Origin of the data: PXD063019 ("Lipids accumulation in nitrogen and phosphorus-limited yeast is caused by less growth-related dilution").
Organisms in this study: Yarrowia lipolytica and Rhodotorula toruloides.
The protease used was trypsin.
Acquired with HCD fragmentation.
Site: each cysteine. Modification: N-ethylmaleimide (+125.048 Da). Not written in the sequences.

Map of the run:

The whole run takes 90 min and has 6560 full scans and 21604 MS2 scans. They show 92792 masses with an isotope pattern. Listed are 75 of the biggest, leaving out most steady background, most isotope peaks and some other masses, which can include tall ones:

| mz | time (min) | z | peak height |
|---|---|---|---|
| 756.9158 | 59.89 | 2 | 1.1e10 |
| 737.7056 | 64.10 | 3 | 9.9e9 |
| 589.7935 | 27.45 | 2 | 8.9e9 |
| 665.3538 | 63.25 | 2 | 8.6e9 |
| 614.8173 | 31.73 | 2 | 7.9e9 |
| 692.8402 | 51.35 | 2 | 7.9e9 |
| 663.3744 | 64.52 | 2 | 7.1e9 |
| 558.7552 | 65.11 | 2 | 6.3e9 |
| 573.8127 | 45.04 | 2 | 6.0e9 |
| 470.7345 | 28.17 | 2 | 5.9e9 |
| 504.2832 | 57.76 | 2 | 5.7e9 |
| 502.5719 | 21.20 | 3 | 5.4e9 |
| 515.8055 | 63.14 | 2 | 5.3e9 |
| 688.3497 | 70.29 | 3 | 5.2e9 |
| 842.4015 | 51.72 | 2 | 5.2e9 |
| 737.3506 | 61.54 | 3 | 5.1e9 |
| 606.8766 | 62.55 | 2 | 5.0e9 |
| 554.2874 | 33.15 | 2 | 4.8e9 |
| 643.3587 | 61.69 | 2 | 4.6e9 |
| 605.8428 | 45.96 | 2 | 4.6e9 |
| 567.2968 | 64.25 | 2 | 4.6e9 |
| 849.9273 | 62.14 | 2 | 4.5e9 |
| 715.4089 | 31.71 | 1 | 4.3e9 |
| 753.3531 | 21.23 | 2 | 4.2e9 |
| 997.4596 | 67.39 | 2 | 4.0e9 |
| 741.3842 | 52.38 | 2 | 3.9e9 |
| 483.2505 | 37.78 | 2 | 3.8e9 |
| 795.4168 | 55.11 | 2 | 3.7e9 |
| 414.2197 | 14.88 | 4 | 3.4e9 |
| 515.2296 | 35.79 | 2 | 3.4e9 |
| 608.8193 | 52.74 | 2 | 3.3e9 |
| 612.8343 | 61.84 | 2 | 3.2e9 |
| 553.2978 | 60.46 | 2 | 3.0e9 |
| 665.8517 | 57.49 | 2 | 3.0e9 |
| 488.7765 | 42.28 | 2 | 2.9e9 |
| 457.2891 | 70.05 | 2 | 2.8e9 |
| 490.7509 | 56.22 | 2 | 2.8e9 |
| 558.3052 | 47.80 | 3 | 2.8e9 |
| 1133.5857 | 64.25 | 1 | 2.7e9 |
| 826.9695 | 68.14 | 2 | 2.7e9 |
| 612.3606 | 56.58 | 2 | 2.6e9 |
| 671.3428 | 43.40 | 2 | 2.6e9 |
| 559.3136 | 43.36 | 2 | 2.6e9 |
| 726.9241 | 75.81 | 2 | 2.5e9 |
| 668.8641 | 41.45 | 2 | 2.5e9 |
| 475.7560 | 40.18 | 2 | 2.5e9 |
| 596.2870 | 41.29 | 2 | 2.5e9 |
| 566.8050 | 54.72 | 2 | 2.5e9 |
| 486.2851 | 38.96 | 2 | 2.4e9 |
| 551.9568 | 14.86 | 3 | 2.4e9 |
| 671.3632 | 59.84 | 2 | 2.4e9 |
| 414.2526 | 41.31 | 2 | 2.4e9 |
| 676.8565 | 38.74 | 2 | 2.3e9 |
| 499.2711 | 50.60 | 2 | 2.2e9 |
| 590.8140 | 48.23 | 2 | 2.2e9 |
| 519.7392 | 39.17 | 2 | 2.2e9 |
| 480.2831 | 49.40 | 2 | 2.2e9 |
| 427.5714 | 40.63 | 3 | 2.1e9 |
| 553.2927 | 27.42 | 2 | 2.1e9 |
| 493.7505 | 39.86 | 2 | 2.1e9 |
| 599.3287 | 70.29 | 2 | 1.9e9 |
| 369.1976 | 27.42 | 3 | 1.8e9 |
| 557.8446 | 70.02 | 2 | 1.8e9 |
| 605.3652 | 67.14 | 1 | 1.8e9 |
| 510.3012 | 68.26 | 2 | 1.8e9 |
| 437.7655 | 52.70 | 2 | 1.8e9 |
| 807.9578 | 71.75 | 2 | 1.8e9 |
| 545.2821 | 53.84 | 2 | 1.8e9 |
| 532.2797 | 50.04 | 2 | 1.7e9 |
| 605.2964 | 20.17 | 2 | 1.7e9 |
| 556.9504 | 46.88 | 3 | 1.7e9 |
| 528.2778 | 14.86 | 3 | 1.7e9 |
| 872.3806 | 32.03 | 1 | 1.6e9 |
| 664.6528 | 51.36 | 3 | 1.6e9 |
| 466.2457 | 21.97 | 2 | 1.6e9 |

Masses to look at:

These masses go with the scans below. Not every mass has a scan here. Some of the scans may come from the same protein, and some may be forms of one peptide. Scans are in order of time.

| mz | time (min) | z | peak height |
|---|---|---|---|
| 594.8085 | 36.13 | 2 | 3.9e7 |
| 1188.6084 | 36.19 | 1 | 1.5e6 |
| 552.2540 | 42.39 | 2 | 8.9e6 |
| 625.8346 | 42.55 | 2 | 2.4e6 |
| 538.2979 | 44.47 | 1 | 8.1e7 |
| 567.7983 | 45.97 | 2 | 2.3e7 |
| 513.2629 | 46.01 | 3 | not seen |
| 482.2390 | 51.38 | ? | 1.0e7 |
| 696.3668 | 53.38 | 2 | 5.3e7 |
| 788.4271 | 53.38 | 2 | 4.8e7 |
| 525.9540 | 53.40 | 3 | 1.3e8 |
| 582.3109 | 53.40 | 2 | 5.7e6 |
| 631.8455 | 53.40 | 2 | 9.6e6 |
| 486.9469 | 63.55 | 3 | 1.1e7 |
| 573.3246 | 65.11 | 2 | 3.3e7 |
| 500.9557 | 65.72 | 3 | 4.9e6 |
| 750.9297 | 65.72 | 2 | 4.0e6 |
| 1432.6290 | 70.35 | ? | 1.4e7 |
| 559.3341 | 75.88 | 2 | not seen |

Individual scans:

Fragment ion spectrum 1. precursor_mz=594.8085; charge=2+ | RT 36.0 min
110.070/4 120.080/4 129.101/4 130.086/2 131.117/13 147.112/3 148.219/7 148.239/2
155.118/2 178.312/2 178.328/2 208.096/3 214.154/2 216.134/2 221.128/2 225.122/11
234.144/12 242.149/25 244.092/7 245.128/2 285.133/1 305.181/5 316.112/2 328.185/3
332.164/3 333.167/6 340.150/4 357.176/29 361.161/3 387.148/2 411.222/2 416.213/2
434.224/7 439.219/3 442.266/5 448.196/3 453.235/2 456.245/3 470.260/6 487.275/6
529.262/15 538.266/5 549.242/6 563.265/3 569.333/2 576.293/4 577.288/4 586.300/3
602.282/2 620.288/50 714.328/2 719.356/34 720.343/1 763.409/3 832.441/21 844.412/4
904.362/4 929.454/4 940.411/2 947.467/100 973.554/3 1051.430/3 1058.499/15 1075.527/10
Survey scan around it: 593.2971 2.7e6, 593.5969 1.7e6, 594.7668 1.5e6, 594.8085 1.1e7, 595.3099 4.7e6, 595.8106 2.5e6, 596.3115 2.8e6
What each peak is: 147.112 [y1], 234.144 [y2], 305.181 [y3], 434.224 [y4], 563.265 [y5], 620.288 [y6], 719.356 [y7], 832.441 [y8], 947.467 [y9], 1075.527 [y10], 538.266 [y10(2+)], 242.149 [b2], 357.176 [b3], 470.260 [b4], 569.333 [b5], 129.101 [y1-18], 130.086 [y1-17], 216.134 [y2-18], 416.213 [y4-18], 602.282 [y6-18], 929.454 [y9-18], 1058.499 [y10-17], 529.262 [y10-18(2+)], 225.122 [b2-17], 340.150 [b3-17], 453.235 [b4-17], 214.154 [a2], 442.266 [a4], 586.300 [prec-17(2+)], 244.092 [internal QD], 316.112 [internal GEE], 328.185 [internal DLV], 387.148 [internal GEEA], 456.245 [internal QDLV]
Candidate: IQDLVGEEASK
How sure: 99%
From: Uncharacterized protein (FGENESH: predicted gene_17.24, A0A0K3CS32)

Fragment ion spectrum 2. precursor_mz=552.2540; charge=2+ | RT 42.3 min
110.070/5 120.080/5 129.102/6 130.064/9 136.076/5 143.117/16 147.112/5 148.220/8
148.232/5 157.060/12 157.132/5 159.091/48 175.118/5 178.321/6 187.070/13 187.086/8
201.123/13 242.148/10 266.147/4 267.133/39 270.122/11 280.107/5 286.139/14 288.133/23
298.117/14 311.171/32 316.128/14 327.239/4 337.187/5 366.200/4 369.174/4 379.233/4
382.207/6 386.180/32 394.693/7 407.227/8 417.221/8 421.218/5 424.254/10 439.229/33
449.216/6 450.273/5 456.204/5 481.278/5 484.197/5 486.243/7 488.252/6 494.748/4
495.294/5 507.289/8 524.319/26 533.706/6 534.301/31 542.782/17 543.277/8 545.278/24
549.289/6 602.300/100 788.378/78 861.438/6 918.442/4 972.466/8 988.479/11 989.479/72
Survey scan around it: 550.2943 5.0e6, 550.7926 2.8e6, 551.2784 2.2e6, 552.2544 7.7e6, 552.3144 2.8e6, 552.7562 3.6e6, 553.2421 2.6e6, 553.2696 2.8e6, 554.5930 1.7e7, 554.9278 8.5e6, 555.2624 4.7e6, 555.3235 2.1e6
What each peak is: 175.118 [y1], 417.221 [y4], 488.252 [y5], 545.278 [y6], 602.300 [y7], 788.378 [y8], 394.693 [y8(2+)], 316.128 [b2], 386.180 [y8-17(2+)], 298.117 [b2-18], 484.197 [b3-18], 288.133 [a2], 159.091 [imm W]
Candidate: EWWGGANGAR
How sure: 98%
From: DIL domain-domain containing protein (AAT19DRAFT_13806, A0A2T0A9U9)

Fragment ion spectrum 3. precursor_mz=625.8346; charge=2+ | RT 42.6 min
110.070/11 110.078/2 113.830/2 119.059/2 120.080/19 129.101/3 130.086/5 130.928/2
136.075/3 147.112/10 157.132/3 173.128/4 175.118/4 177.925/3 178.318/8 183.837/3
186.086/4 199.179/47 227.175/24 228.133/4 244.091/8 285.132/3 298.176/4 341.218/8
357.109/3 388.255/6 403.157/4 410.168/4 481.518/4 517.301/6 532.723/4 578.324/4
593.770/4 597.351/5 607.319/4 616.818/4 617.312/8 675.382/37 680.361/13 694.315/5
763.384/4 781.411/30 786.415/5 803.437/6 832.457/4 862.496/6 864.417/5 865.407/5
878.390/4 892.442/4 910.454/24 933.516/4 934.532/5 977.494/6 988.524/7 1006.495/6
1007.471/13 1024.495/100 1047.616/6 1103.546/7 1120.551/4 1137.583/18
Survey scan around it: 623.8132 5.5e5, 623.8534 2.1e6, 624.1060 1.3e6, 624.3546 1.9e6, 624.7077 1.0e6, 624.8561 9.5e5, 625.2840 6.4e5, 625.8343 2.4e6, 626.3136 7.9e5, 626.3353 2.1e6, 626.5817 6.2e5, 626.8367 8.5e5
What each peak is: 147.112 [y1], 388.255 [y3], 517.301 [y4], 680.361 [y5], 781.411 [y6], 910.454 [y7], 1024.495 [y8], 1137.583 [y9], 227.175 [b2], 341.218 [b3], 129.101 [y1-18], 130.086 [y1-17], 892.442 [y7-18], 1006.495 [y8-18], 1007.471 [y8-17], 1120.551 [y9-17], 199.179 [a2], 228.133 [internal LN], 244.091 [internal NE], 136.075 [imm Y]
Candidate: ILNETYEQIK
How sure: 99%
From: Uncharacterized protein (FGENESH: predicted gene_17.24, A0A0K3CS32)

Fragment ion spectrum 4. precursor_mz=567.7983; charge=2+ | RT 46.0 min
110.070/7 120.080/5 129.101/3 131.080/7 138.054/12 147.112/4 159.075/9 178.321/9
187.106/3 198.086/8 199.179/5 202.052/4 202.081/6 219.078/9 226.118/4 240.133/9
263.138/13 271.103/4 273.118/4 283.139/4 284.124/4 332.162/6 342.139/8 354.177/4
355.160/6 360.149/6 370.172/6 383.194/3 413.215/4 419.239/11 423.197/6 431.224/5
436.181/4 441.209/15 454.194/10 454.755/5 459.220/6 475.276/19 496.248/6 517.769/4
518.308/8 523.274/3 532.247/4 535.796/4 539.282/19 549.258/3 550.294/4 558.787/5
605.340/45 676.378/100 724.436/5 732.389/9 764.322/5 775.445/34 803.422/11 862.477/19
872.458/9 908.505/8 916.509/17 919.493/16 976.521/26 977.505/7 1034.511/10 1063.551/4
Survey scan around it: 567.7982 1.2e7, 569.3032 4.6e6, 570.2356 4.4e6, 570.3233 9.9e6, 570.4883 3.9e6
What each peak is: 263.138 [y2], 419.239 [y3], 518.308 [y4], 605.340 [y5], 676.378 [y6], 775.445 [y7], 862.477 [y8], 919.493 [y9], 976.521 [y10], 1063.551 [y11], 159.075 [b2], 273.118 [b4], 360.149 [b5], 459.220 [b6], 872.458 [b10], 523.274 [y11-18(2+)], 198.086 [b3-18], 342.139 [b5-18], 441.209 [b6-18], 131.080 [a2], 431.224 [a6], 558.787 [prec-18(2+)], 187.106 [internal SV], 202.081 [internal SGG], 120.080 [imm F]
Candidate: ASGGSVASVRPF
How sure: 99%
From: BY PROTMAP: gi|472587293|gb|EMS24792.1| Rho guanyl-nucleotide exchange factor [Rhodosporidium toruloides NP11] gi|647401220|emb|CDR47302.1| RHTO0S14e01948g1_1 [Rhodosporidium toruloides] (FGENESH: predicted gene_2.580, A0A0K3CAI0)

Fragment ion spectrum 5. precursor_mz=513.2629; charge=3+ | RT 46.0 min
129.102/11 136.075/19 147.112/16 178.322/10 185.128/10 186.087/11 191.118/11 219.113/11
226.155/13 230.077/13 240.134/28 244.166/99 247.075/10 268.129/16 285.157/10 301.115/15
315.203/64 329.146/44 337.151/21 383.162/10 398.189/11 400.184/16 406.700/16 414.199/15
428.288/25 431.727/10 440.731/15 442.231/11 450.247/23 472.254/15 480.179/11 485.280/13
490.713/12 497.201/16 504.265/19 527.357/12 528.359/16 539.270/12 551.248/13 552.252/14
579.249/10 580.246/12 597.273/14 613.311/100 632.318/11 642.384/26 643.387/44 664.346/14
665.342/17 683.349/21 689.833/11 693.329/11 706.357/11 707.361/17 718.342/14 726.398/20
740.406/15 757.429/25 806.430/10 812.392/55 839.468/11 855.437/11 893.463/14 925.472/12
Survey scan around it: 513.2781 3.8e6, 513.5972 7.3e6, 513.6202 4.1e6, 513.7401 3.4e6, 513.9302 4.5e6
What each peak is: 450.247 [y3], 613.311 [y4], 726.398 [y5], 855.437 [y6], 472.254 [b4], 285.157 [b5(2+)], 683.349 [b6], 812.392 [b7], 406.700 [b7(2+)], 925.472 [b8], 665.342 [b6-18], 398.189 [b7-17(2+)], 136.075 [imm Y]
Candidate: LRDSPNEIYQFR
How sure: 99%
From: BY PROTMAP: gi|472587293|gb|EMS24792.1| Rho guanyl-nucleotide exchange factor [Rhodosporidium toruloides NP11] gi|647401220|emb|CDR47302.1| RHTO0S14e01948g1_1 [Rhodosporidium toruloides] (FGENESH: predicted gene_2.580, A0A0K3CAI0)

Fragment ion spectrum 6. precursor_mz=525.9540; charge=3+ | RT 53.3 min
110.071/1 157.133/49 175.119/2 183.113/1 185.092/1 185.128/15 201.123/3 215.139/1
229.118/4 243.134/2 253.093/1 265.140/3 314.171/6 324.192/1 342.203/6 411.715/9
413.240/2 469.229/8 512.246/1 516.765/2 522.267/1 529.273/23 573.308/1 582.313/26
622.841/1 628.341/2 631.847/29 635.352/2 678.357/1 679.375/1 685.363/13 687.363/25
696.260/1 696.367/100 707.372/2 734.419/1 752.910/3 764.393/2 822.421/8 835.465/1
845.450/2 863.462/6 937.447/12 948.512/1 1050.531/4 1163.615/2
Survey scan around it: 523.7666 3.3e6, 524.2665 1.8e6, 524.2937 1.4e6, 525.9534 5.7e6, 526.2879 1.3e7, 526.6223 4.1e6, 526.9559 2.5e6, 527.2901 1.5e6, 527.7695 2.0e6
What each peak is: 175.119 [y1], 529.273 [y4], 265.140 [y4(2+)], 628.341 [y5], 685.363 [y6], 822.421 [y7], 411.715 [y7(2+)], 937.447 [y8], 469.229 [y8(2+)], 1050.531 [y9], 1163.615 [y10], 582.313 [y10(2+)], 631.847 [y11(2+)], 696.367 [y12(2+)], 752.910 [y13(2+)], 185.128 [b2], 314.171 [b3], 413.240 [b4], 948.512 [b9], 512.246 [y4-17], 516.765 [y9-18(2+)], 573.308 [y10-18(2+)], 622.841 [y11-18(2+)], 687.363 [y12-18(2+)], 157.133 [a2], 201.123 [internal EV-28], 215.139 [internal IE-28], 229.118 [internal EV], 243.134 [internal IE], 253.093 [internal DH], 324.192 [internal IEV-18], 342.203 [internal IEV], 110.071 [imm H]
Candidate: AIEVLIDHGVPQER
How sure: 99%
From: uracil phosphoribosyltransferase (Rt10032_c05g2309, A0A511KDC1)

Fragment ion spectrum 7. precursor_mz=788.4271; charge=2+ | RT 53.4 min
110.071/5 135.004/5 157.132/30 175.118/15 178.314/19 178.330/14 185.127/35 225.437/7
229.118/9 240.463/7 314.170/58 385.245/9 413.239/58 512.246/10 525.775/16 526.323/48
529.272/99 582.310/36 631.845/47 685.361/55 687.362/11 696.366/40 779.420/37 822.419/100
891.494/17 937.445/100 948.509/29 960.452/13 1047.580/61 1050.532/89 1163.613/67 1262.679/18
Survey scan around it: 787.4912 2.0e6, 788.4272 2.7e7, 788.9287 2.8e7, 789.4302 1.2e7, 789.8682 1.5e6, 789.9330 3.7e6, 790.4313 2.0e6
Same neutral mass as scan 6, at another charge and at about the same time. The peaks in common include scan 6's y6, y7, y8, y9, y10, y10(2+), y11(2+) and y12(2+).
What each peak is: 175.118 [y1], 529.272 [y4], 685.361 [y6], 822.419 [y7], 937.445 [y8], 1050.532 [y9], 525.775 [y9(2+)], 1163.613 [y10], 582.310 [y10(2+)], 1262.679 [y11], 631.845 [y11(2+)], 696.366 [y12(2+)], 185.127 [b2], 314.170 [b3], 413.239 [b4], 526.323 [b5], 891.494 [b8], 948.509 [b9], 1047.580 [b10], 512.246 [y4-17], 687.362 [y12-18(2+)], 157.132 [a2], 385.245 [a4], 779.420 [prec-18(2+)], 229.118 [internal EV], 110.071 [imm H]
Candidate: AIEVLIDHGVPQER
How sure: 99%
From: uracil phosphoribosyltransferase (Rt10032_c05g2309, A0A511KDC1)

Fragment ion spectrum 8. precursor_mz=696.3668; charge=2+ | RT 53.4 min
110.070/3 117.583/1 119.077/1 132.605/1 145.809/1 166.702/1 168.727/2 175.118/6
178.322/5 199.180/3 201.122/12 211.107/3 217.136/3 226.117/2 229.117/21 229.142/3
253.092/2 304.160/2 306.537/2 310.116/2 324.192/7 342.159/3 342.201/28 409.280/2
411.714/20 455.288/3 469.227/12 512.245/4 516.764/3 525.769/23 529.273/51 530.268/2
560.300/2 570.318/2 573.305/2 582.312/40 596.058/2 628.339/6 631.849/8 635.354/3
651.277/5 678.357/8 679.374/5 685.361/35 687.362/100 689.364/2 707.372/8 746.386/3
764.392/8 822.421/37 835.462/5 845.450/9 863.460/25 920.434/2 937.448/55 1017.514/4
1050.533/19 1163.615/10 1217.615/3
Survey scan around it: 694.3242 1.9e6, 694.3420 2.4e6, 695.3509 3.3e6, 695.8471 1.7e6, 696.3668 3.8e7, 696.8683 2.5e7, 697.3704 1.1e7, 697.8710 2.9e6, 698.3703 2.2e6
Relative to scan 7, the neutral mass is about 184.12 Da lighter. The two peak together, so the shorter may have broken off the longer in the ion source. Recurring here: that scan's y6, y7, y8, y9, y9(2+), y10, y10(2+) and y11(2+). Shifted by that mass: that scan's b4 to 229.117 (b2 here), b5 to 342.201 (b3 here), b8 to 707.372 (b6 here), b9 to 764.392 (b7 here), b10 to 863.460 (b8 here).
What each peak is: 175.118 [y1], 304.160 [y2], 529.273 [y4], 628.339 [y5], 685.361 [y6], 822.421 [y7], 411.714 [y7(2+)], 937.448 [y8], 469.227 [y8(2+)], 1050.533 [y9], 525.769 [y9(2+)], 1163.615 [y10], 582.312 [y10(2+)], 631.849 [y11(2+)], 229.117 [b2], 342.201 [b3], 455.288 [b4], 570.318 [b5], 707.372 [b6], 764.392 [b7], 863.460 [b8], 1217.615 [b11], 512.245 [y4-17], 516.764 [y9-18(2+)], 573.305 [y10-18(2+)], 211.107 [b2-18], 324.192 [b3-18], 689.364 [b6-18], 746.386 [b7-18], 845.450 [b8-18], 201.122 [a2], 679.374 [a6], 835.462 [a8], 687.362 [prec-18(2+)], 226.117 [internal PQ], 253.092 [internal DH], 310.116 [internal DHG], 110.070 [imm H]
Candidate: EVLIDHGVPQER
How sure: 99%
From: uracil phosphoribosyltransferase (Rt10032_c05g2309, A0A511KDC1)

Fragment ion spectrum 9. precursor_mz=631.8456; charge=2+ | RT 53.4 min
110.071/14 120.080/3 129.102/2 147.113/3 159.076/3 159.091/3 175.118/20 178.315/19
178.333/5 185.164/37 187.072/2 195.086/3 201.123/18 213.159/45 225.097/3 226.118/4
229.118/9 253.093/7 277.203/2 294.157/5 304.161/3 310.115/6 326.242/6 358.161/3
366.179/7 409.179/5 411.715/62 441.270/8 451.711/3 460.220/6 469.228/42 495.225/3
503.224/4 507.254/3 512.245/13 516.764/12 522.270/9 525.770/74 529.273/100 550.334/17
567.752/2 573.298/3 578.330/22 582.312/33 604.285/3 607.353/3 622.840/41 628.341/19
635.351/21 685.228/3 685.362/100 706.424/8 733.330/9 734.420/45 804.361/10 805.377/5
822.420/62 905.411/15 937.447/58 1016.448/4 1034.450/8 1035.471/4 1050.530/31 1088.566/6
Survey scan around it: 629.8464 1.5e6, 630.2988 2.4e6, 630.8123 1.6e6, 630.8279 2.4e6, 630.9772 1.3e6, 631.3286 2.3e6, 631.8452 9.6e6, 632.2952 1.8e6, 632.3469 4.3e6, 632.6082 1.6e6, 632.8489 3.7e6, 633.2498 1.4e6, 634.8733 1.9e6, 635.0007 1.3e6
Compared with scan 8, this peptide measures about 129.04 Da lighter. The two peak together, so the shorter may have broken off the longer in the ion source. Recurring here: scan 8's y6, y7, y7(2+), y8, y8(2+), y9, y9(2+) and y10(2+). Moved by the same mass: that scan's b3 to 213.159 (b2 here), b4 to 326.242 (b3 here), b5 to 441.270 (b4 here), b6 to 578.330 (b5 here), b7 to 635.351 (b6 here).
What each peak is: 175.118 [y1], 304.161 [y2], 529.273 [y4], 628.341 [y5], 685.362 [y6], 822.420 [y7], 411.715 [y7(2+)], 937.447 [y8], 469.228 [y8(2+)], 1050.530 [y9], 525.770 [y9(2+)], 582.312 [y10(2+)], 213.159 [b2], 326.242 [b3], 441.270 [b4], 578.330 [b5], 635.351 [b6], 734.420 [b7], 1088.566 [b10], 512.245 [y4-17], 460.220 [y8-18(2+)], 516.764 [y9-18(2+)], 185.164 [a2], 550.334 [a5], 607.353 [a6], 706.424 [a7], 622.840 [prec-18(2+)], 195.086 [internal HG], 201.123 [internal ID-28], 225.097 [internal DH-28], 226.118 [internal PQ], 229.118 [internal ID], 253.093 [internal DH], 294.157 [internal HGV], 310.115 [internal DHG], 366.179 [internal IDH], 110.071 [imm H]
Candidate: VLIDHGVPQER
How sure: 99%
From: uracil phosphoribosyltransferase (Rt10032_c05g2309, A0A511KDC1)

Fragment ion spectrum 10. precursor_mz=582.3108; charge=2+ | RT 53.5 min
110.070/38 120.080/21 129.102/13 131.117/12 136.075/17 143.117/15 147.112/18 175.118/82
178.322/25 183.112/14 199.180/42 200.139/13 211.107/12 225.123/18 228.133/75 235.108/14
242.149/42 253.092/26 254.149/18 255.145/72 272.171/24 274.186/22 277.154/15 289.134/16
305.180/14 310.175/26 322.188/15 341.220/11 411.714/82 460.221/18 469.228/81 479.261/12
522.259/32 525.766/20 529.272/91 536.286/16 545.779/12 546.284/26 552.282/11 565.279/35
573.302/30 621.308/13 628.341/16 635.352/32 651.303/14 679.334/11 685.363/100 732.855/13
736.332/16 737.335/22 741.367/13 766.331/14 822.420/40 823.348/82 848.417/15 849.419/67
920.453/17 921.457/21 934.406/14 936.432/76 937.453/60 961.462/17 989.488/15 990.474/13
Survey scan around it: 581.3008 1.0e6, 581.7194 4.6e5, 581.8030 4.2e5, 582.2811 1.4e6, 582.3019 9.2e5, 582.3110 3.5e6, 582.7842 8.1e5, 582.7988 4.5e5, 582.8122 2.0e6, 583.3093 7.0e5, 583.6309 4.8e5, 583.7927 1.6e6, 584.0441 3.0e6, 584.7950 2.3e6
Relative to scan 9, this peptide measures about 99.07 Da lighter. The two peak together, so the shorter may have broken off the longer in the ion source. Recurring here: that scan's y4, y5, y6, y7, y7(2+), y8, y8(2+) and y9(2+). Moved by the same mass: that scan's b5 to 479.261 (b4 here), b6 to 536.286 (b5 here), b7 to 635.352 (b6 here).
What each peak is: 175.118 [y1], 529.272 [y4], 628.341 [y5], 685.363 [y6], 822.420 [y7], 411.714 [y7(2+)], 937.453 [y8], 469.228 [y8(2+)], 525.766 [y9(2+)], 479.261 [b4], 536.286 [b5], 635.352 [b6], 460.221 [y8-18(2+)], 199.180 [a2], 573.302 [prec-18(2+)], 253.092 [internal DH], 254.149 [internal GVP], 110.070 [imm H]
Candidate: LIDHGVPQER
How sure: 99%
From: uracil phosphoribosyltransferase (Rt10032_c05g2309, A0A511KDC1)

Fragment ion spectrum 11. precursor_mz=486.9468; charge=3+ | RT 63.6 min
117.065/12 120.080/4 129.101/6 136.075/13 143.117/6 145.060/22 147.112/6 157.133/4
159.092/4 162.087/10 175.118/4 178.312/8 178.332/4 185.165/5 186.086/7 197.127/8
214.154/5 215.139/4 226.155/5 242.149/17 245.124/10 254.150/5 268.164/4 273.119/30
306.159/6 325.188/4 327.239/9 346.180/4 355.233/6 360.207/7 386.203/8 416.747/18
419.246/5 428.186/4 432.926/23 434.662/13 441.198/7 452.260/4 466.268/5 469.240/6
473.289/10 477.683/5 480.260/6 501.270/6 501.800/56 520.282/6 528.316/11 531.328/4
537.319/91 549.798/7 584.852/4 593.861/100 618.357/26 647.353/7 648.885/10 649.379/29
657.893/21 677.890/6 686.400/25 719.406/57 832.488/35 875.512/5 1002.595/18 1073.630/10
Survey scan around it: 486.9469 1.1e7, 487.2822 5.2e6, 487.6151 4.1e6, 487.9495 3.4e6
What each peak is: 147.112 [y1], 531.328 [y4], 618.357 [y5], 719.406 [y6], 360.207 [y6(2+)], 832.488 [y7], 416.747 [y7(2+)], 473.289 [y8(2+)], 1002.595 [y9], 501.800 [y9(2+)], 1073.630 [y10], 537.319 [y10(2+)], 593.861 [y11(2+)], 657.893 [y12(2+)], 686.400 [y13(2+)], 145.060 [b2], 273.119 [b3], 386.203 [b4], 129.101 [y1-18], 528.316 [y10-18(2+)], 584.852 [y11-18(2+)], 648.885 [y12-18(2+)], 649.379 [y12-17(2+)], 677.890 [y13-17(2+)], 117.065 [a2], 245.124 [a3], 186.086 [internal GQ], 197.127 [internal LT-18], 214.154 [internal QL-28], 215.139 [internal LT], 242.149 [internal QL], 355.233 [internal LAGL]
Candidate: SGQLAGLLTSIRDK
How sure: 99%
From: uracil phosphoribosyltransferase (Rt10032_c05g2309, A0A511KDC1)

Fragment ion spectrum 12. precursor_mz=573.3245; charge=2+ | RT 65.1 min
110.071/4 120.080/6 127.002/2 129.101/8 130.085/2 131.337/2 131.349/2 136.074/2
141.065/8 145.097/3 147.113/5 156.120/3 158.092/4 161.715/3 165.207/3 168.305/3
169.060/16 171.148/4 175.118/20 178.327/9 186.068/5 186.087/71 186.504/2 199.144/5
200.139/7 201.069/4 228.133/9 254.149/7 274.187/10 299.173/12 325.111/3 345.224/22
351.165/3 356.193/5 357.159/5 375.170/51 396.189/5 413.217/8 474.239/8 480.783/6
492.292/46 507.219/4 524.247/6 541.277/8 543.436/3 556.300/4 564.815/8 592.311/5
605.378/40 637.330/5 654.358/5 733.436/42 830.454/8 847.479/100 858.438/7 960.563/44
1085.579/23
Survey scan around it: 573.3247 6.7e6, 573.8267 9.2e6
What each peak is: 175.118 [y1], 274.187 [y2], 345.224 [y3], 492.292 [y4], 605.378 [y5], 733.436 [y6], 847.479 [y7], 960.563 [y8], 480.783 [y8(2+)], 186.087 [b2], 299.173 [b3], 413.217 [b4], 541.277 [b5], 654.358 [b6], 830.454 [y7-17], 169.060 [b2-17], 396.189 [b4-17], 524.247 [b5-17], 637.330 [b6-17], 158.092 [a2], 564.815 [prec-17(2+)], 200.139 [internal NL-28], 228.133 [internal NL], 356.193 [internal LNQ], 120.080 [imm F]
Candidate: ANLNQLFAVR
How sure: 50%
Could also be: ANINQLFAVR [50%]
Mass alone cannot separate the I and L versions.
From: RHTO0S04e06018g1_1 (RHTO0S_04e06018g, A0A061AVZ7)

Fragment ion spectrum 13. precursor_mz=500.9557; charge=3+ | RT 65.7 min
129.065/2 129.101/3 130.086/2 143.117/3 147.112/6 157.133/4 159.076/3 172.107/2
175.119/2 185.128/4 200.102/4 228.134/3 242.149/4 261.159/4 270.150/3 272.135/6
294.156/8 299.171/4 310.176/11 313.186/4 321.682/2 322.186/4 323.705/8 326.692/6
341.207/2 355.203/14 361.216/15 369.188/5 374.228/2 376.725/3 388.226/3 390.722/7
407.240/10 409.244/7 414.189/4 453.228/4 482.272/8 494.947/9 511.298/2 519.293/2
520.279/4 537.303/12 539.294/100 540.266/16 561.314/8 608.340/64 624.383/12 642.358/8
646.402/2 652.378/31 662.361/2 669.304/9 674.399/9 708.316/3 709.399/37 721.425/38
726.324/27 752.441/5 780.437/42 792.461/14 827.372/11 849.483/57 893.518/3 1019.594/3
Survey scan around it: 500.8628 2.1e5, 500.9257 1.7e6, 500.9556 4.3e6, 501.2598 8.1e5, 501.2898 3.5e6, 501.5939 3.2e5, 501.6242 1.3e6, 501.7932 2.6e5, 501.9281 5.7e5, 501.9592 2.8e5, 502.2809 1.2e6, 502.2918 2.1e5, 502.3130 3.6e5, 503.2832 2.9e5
What each peak is: 147.112 [y1], 310.176 [y2], 409.244 [y3], 537.303 [y4], 608.340 [y5], 721.425 [y6], 361.216 [y6(2+)], 792.461 [y7], 849.483 [y8], 1019.594 [y10], 272.135 [b2], 369.188 [b3], 482.272 [b4], 539.294 [b5], 270.150 [b5(2+)], 652.378 [b6], 326.692 [b6(2+)], 709.399 [b7], 355.203 [b7(2+)], 780.437 [b8], 390.722 [b8(2+)], 893.518 [b9], 129.101 [y1-18], 130.086 [y1-17], 519.293 [y4-18], 520.279 [y4-17], 511.298 [a5], 624.383 [a6], 752.441 [a8], 494.947 [prec-18(3+)], 129.065 [internal GA], 157.133 [internal AI-28], 172.107 [internal AQ-28], 185.128 [internal AI], 200.102 [internal AQ], 228.134 [internal QV], 242.149 [internal IGA], 299.171 [internal AQV], 313.186 [internal IAQ]
Candidate: RDPLGIGAIAQVYK
How sure: 99%
From: RHTO0S08e00496g1_1 (RHTO0S_08e00496g, A0A061B8Y1)
Apparently also in the isolation window: GVHIPGITGESMFR/3 at m/z 500.93, with 175.119 [y1], 294.156 [b3], 322.186 [y2], 407.240 [b4], 453.228 [y3], 561.314 [b6], 669.304 [y5], 674.399 [b7], 726.324 [y6], 827.372 [y7]

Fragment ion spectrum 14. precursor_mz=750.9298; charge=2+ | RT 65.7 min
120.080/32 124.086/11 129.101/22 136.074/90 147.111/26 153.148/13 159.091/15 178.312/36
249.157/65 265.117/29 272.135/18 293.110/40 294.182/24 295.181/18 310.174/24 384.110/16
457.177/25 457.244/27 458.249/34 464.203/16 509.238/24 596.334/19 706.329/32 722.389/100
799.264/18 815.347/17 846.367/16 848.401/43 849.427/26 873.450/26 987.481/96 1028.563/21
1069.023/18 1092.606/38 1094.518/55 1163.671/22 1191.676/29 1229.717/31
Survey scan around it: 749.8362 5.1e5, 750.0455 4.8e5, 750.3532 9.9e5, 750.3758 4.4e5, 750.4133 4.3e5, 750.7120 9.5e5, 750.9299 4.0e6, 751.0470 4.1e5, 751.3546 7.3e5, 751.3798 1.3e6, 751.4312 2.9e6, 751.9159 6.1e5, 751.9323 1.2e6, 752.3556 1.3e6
The same neutral mass as scan 13, at another charge and at about the same time. Recurring here: scan 13's b2, y1 and y2.
What each peak is: 147.111 [y1], 310.174 [y2], 1229.717 [y12], 272.135 [b2], 1092.606 [b11], 1191.676 [b12], 596.334 [b12(2+)], 129.101 [y1-18], 136.074 [imm Y]
Candidate: RDPLGIGAIAQVYK
How sure: 90%
From: RHTO0S08e00496g1_1 (RHTO0S_08e00496g, A0A061B8Y1)

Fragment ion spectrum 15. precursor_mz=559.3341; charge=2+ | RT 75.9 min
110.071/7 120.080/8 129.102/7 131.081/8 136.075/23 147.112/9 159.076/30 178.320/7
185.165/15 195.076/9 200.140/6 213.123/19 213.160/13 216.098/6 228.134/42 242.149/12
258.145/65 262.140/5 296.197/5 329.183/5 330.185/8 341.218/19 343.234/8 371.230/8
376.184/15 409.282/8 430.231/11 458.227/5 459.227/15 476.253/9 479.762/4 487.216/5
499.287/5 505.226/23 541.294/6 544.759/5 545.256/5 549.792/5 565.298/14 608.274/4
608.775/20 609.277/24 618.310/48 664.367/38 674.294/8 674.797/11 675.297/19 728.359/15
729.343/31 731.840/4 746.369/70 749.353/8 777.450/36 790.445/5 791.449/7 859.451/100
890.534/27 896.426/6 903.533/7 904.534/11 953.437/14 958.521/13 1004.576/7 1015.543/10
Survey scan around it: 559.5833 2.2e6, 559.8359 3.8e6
What each peak is: 147.112 [y1], 565.298 [y5], 664.367 [y6], 777.450 [y7], 890.534 [y8], 1004.576 [y9], 228.134 [b2], 341.218 [b3], 129.102 [y1-18], 200.140 [a2], 120.080 [imm F]
Candidate: LNIIVGDFVK
How sure: 95%
From: rRNA adenine N(6)-methyltransferase (AAT19DRAFT_10596, A0A2S9ZZ63)

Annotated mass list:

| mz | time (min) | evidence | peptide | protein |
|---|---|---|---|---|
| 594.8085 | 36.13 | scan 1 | IQDLVGEEASK | Uncharacterized protein (A0A0K3CS32) |
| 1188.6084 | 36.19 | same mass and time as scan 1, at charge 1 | IQDLVGEEASK | Uncharacterized protein (A0A0K3CS32) |
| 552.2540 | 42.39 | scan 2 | EWWGGANGAR | DIL domain-domain containing protein (A0A2T0A9U9) |
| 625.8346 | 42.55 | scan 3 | ILNETYEQIK | Uncharacterized protein (A0A0K3CS32) |
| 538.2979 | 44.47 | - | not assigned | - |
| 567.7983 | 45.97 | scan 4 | ASGGSVASVRPF | BY PROTMAP: gi|472587293|gb|EMS24792.1| Rho guanyl-nucleotide exchange factor [Rhodosporidium toruloides NP11] gi|647401220|emb|CDR47302.1| RHTO0S14e01948g1_1 [Rhodosporidium toruloides] (A0A0K3CAI0) |
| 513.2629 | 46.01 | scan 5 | LRDSPNEIYQFR | BY PROTMAP: gi|472587293|gb|EMS24792.1| Rho guanyl-nucleotide exchange factor [Rhodosporidium toruloides NP11] gi|647401220|emb|CDR47302.1| RHTO0S14e01948g1_1 [Rhodosporidium toruloides] (A0A0K3CAI0) |
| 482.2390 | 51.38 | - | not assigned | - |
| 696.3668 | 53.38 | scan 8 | EVLIDHGVPQER | uracil phosphoribosyltransferase (A0A511KDC1) |
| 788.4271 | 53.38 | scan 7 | AIEVLIDHGVPQER | uracil phosphoribosyltransferase (A0A511KDC1) |
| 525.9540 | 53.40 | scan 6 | AIEVLIDHGVPQER | uracil phosphoribosyltransferase (A0A511KDC1) |
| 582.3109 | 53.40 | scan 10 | LIDHGVPQER | uracil phosphoribosyltransferase (A0A511KDC1) |
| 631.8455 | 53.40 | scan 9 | VLIDHGVPQER | uracil phosphoribosyltransferase (A0A511KDC1) |
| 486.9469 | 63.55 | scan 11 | SGQLAGLLTSIRDK | uracil phosphoribosyltransferase (A0A511KDC1) |
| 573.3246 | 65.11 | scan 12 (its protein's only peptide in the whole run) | ANLNQLFAVR (I or L uncertain) | RHTO0S04e06018g1_1 (A0A061AVZ7) (rests on one peptide) |
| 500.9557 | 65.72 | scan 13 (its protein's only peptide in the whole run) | RDPLGIGAIAQVYK | RHTO0S08e00496g1_1 (A0A061B8Y1) (rests on one peptide) |
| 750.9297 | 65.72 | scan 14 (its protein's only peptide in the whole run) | RDPLGIGAIAQVYK | RHTO0S08e00496g1_1 (A0A061B8Y1) (rests on one peptide) |
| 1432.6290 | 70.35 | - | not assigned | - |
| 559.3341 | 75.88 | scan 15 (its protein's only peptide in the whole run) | LNIIVGDFVK | rRNA adenine N(6)-methyltransferase (A0A2S9ZZ63) (rests on one peptide) |

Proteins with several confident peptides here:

- Scans 1 and 3: 2 peptides of Uncharacterized protein (FGENESH: predicted gene_17.24, A0A0K3CS32). These scans cover residues 178-188 and 408-417 of its 443 residues.
- Scans 4 and 5: 2 peptides of BY PROTMAP: gi|472587293|gb|EMS24792.1| Rho guanyl-nucleotide exchange factor [Rhodosporidium toruloides NP11] gi|647401220|emb|CDR47302.1| RHTO0S14e01948g1_1 [Rhodosporidium toruloides] (FGENESH: predicted gene_2.580, A0A0K3CAI0). These scans cover residues 228-239 and 629-640 of its 1547 residues.
- Scans 6, 7, 8, 9, 10 and 11: 5 peptides of uracil phosphoribosyltransferase (Rt10032_c05g2309, A0A511KDC1). These scans cover residues 25-38 and 159-172 of its 227 residues.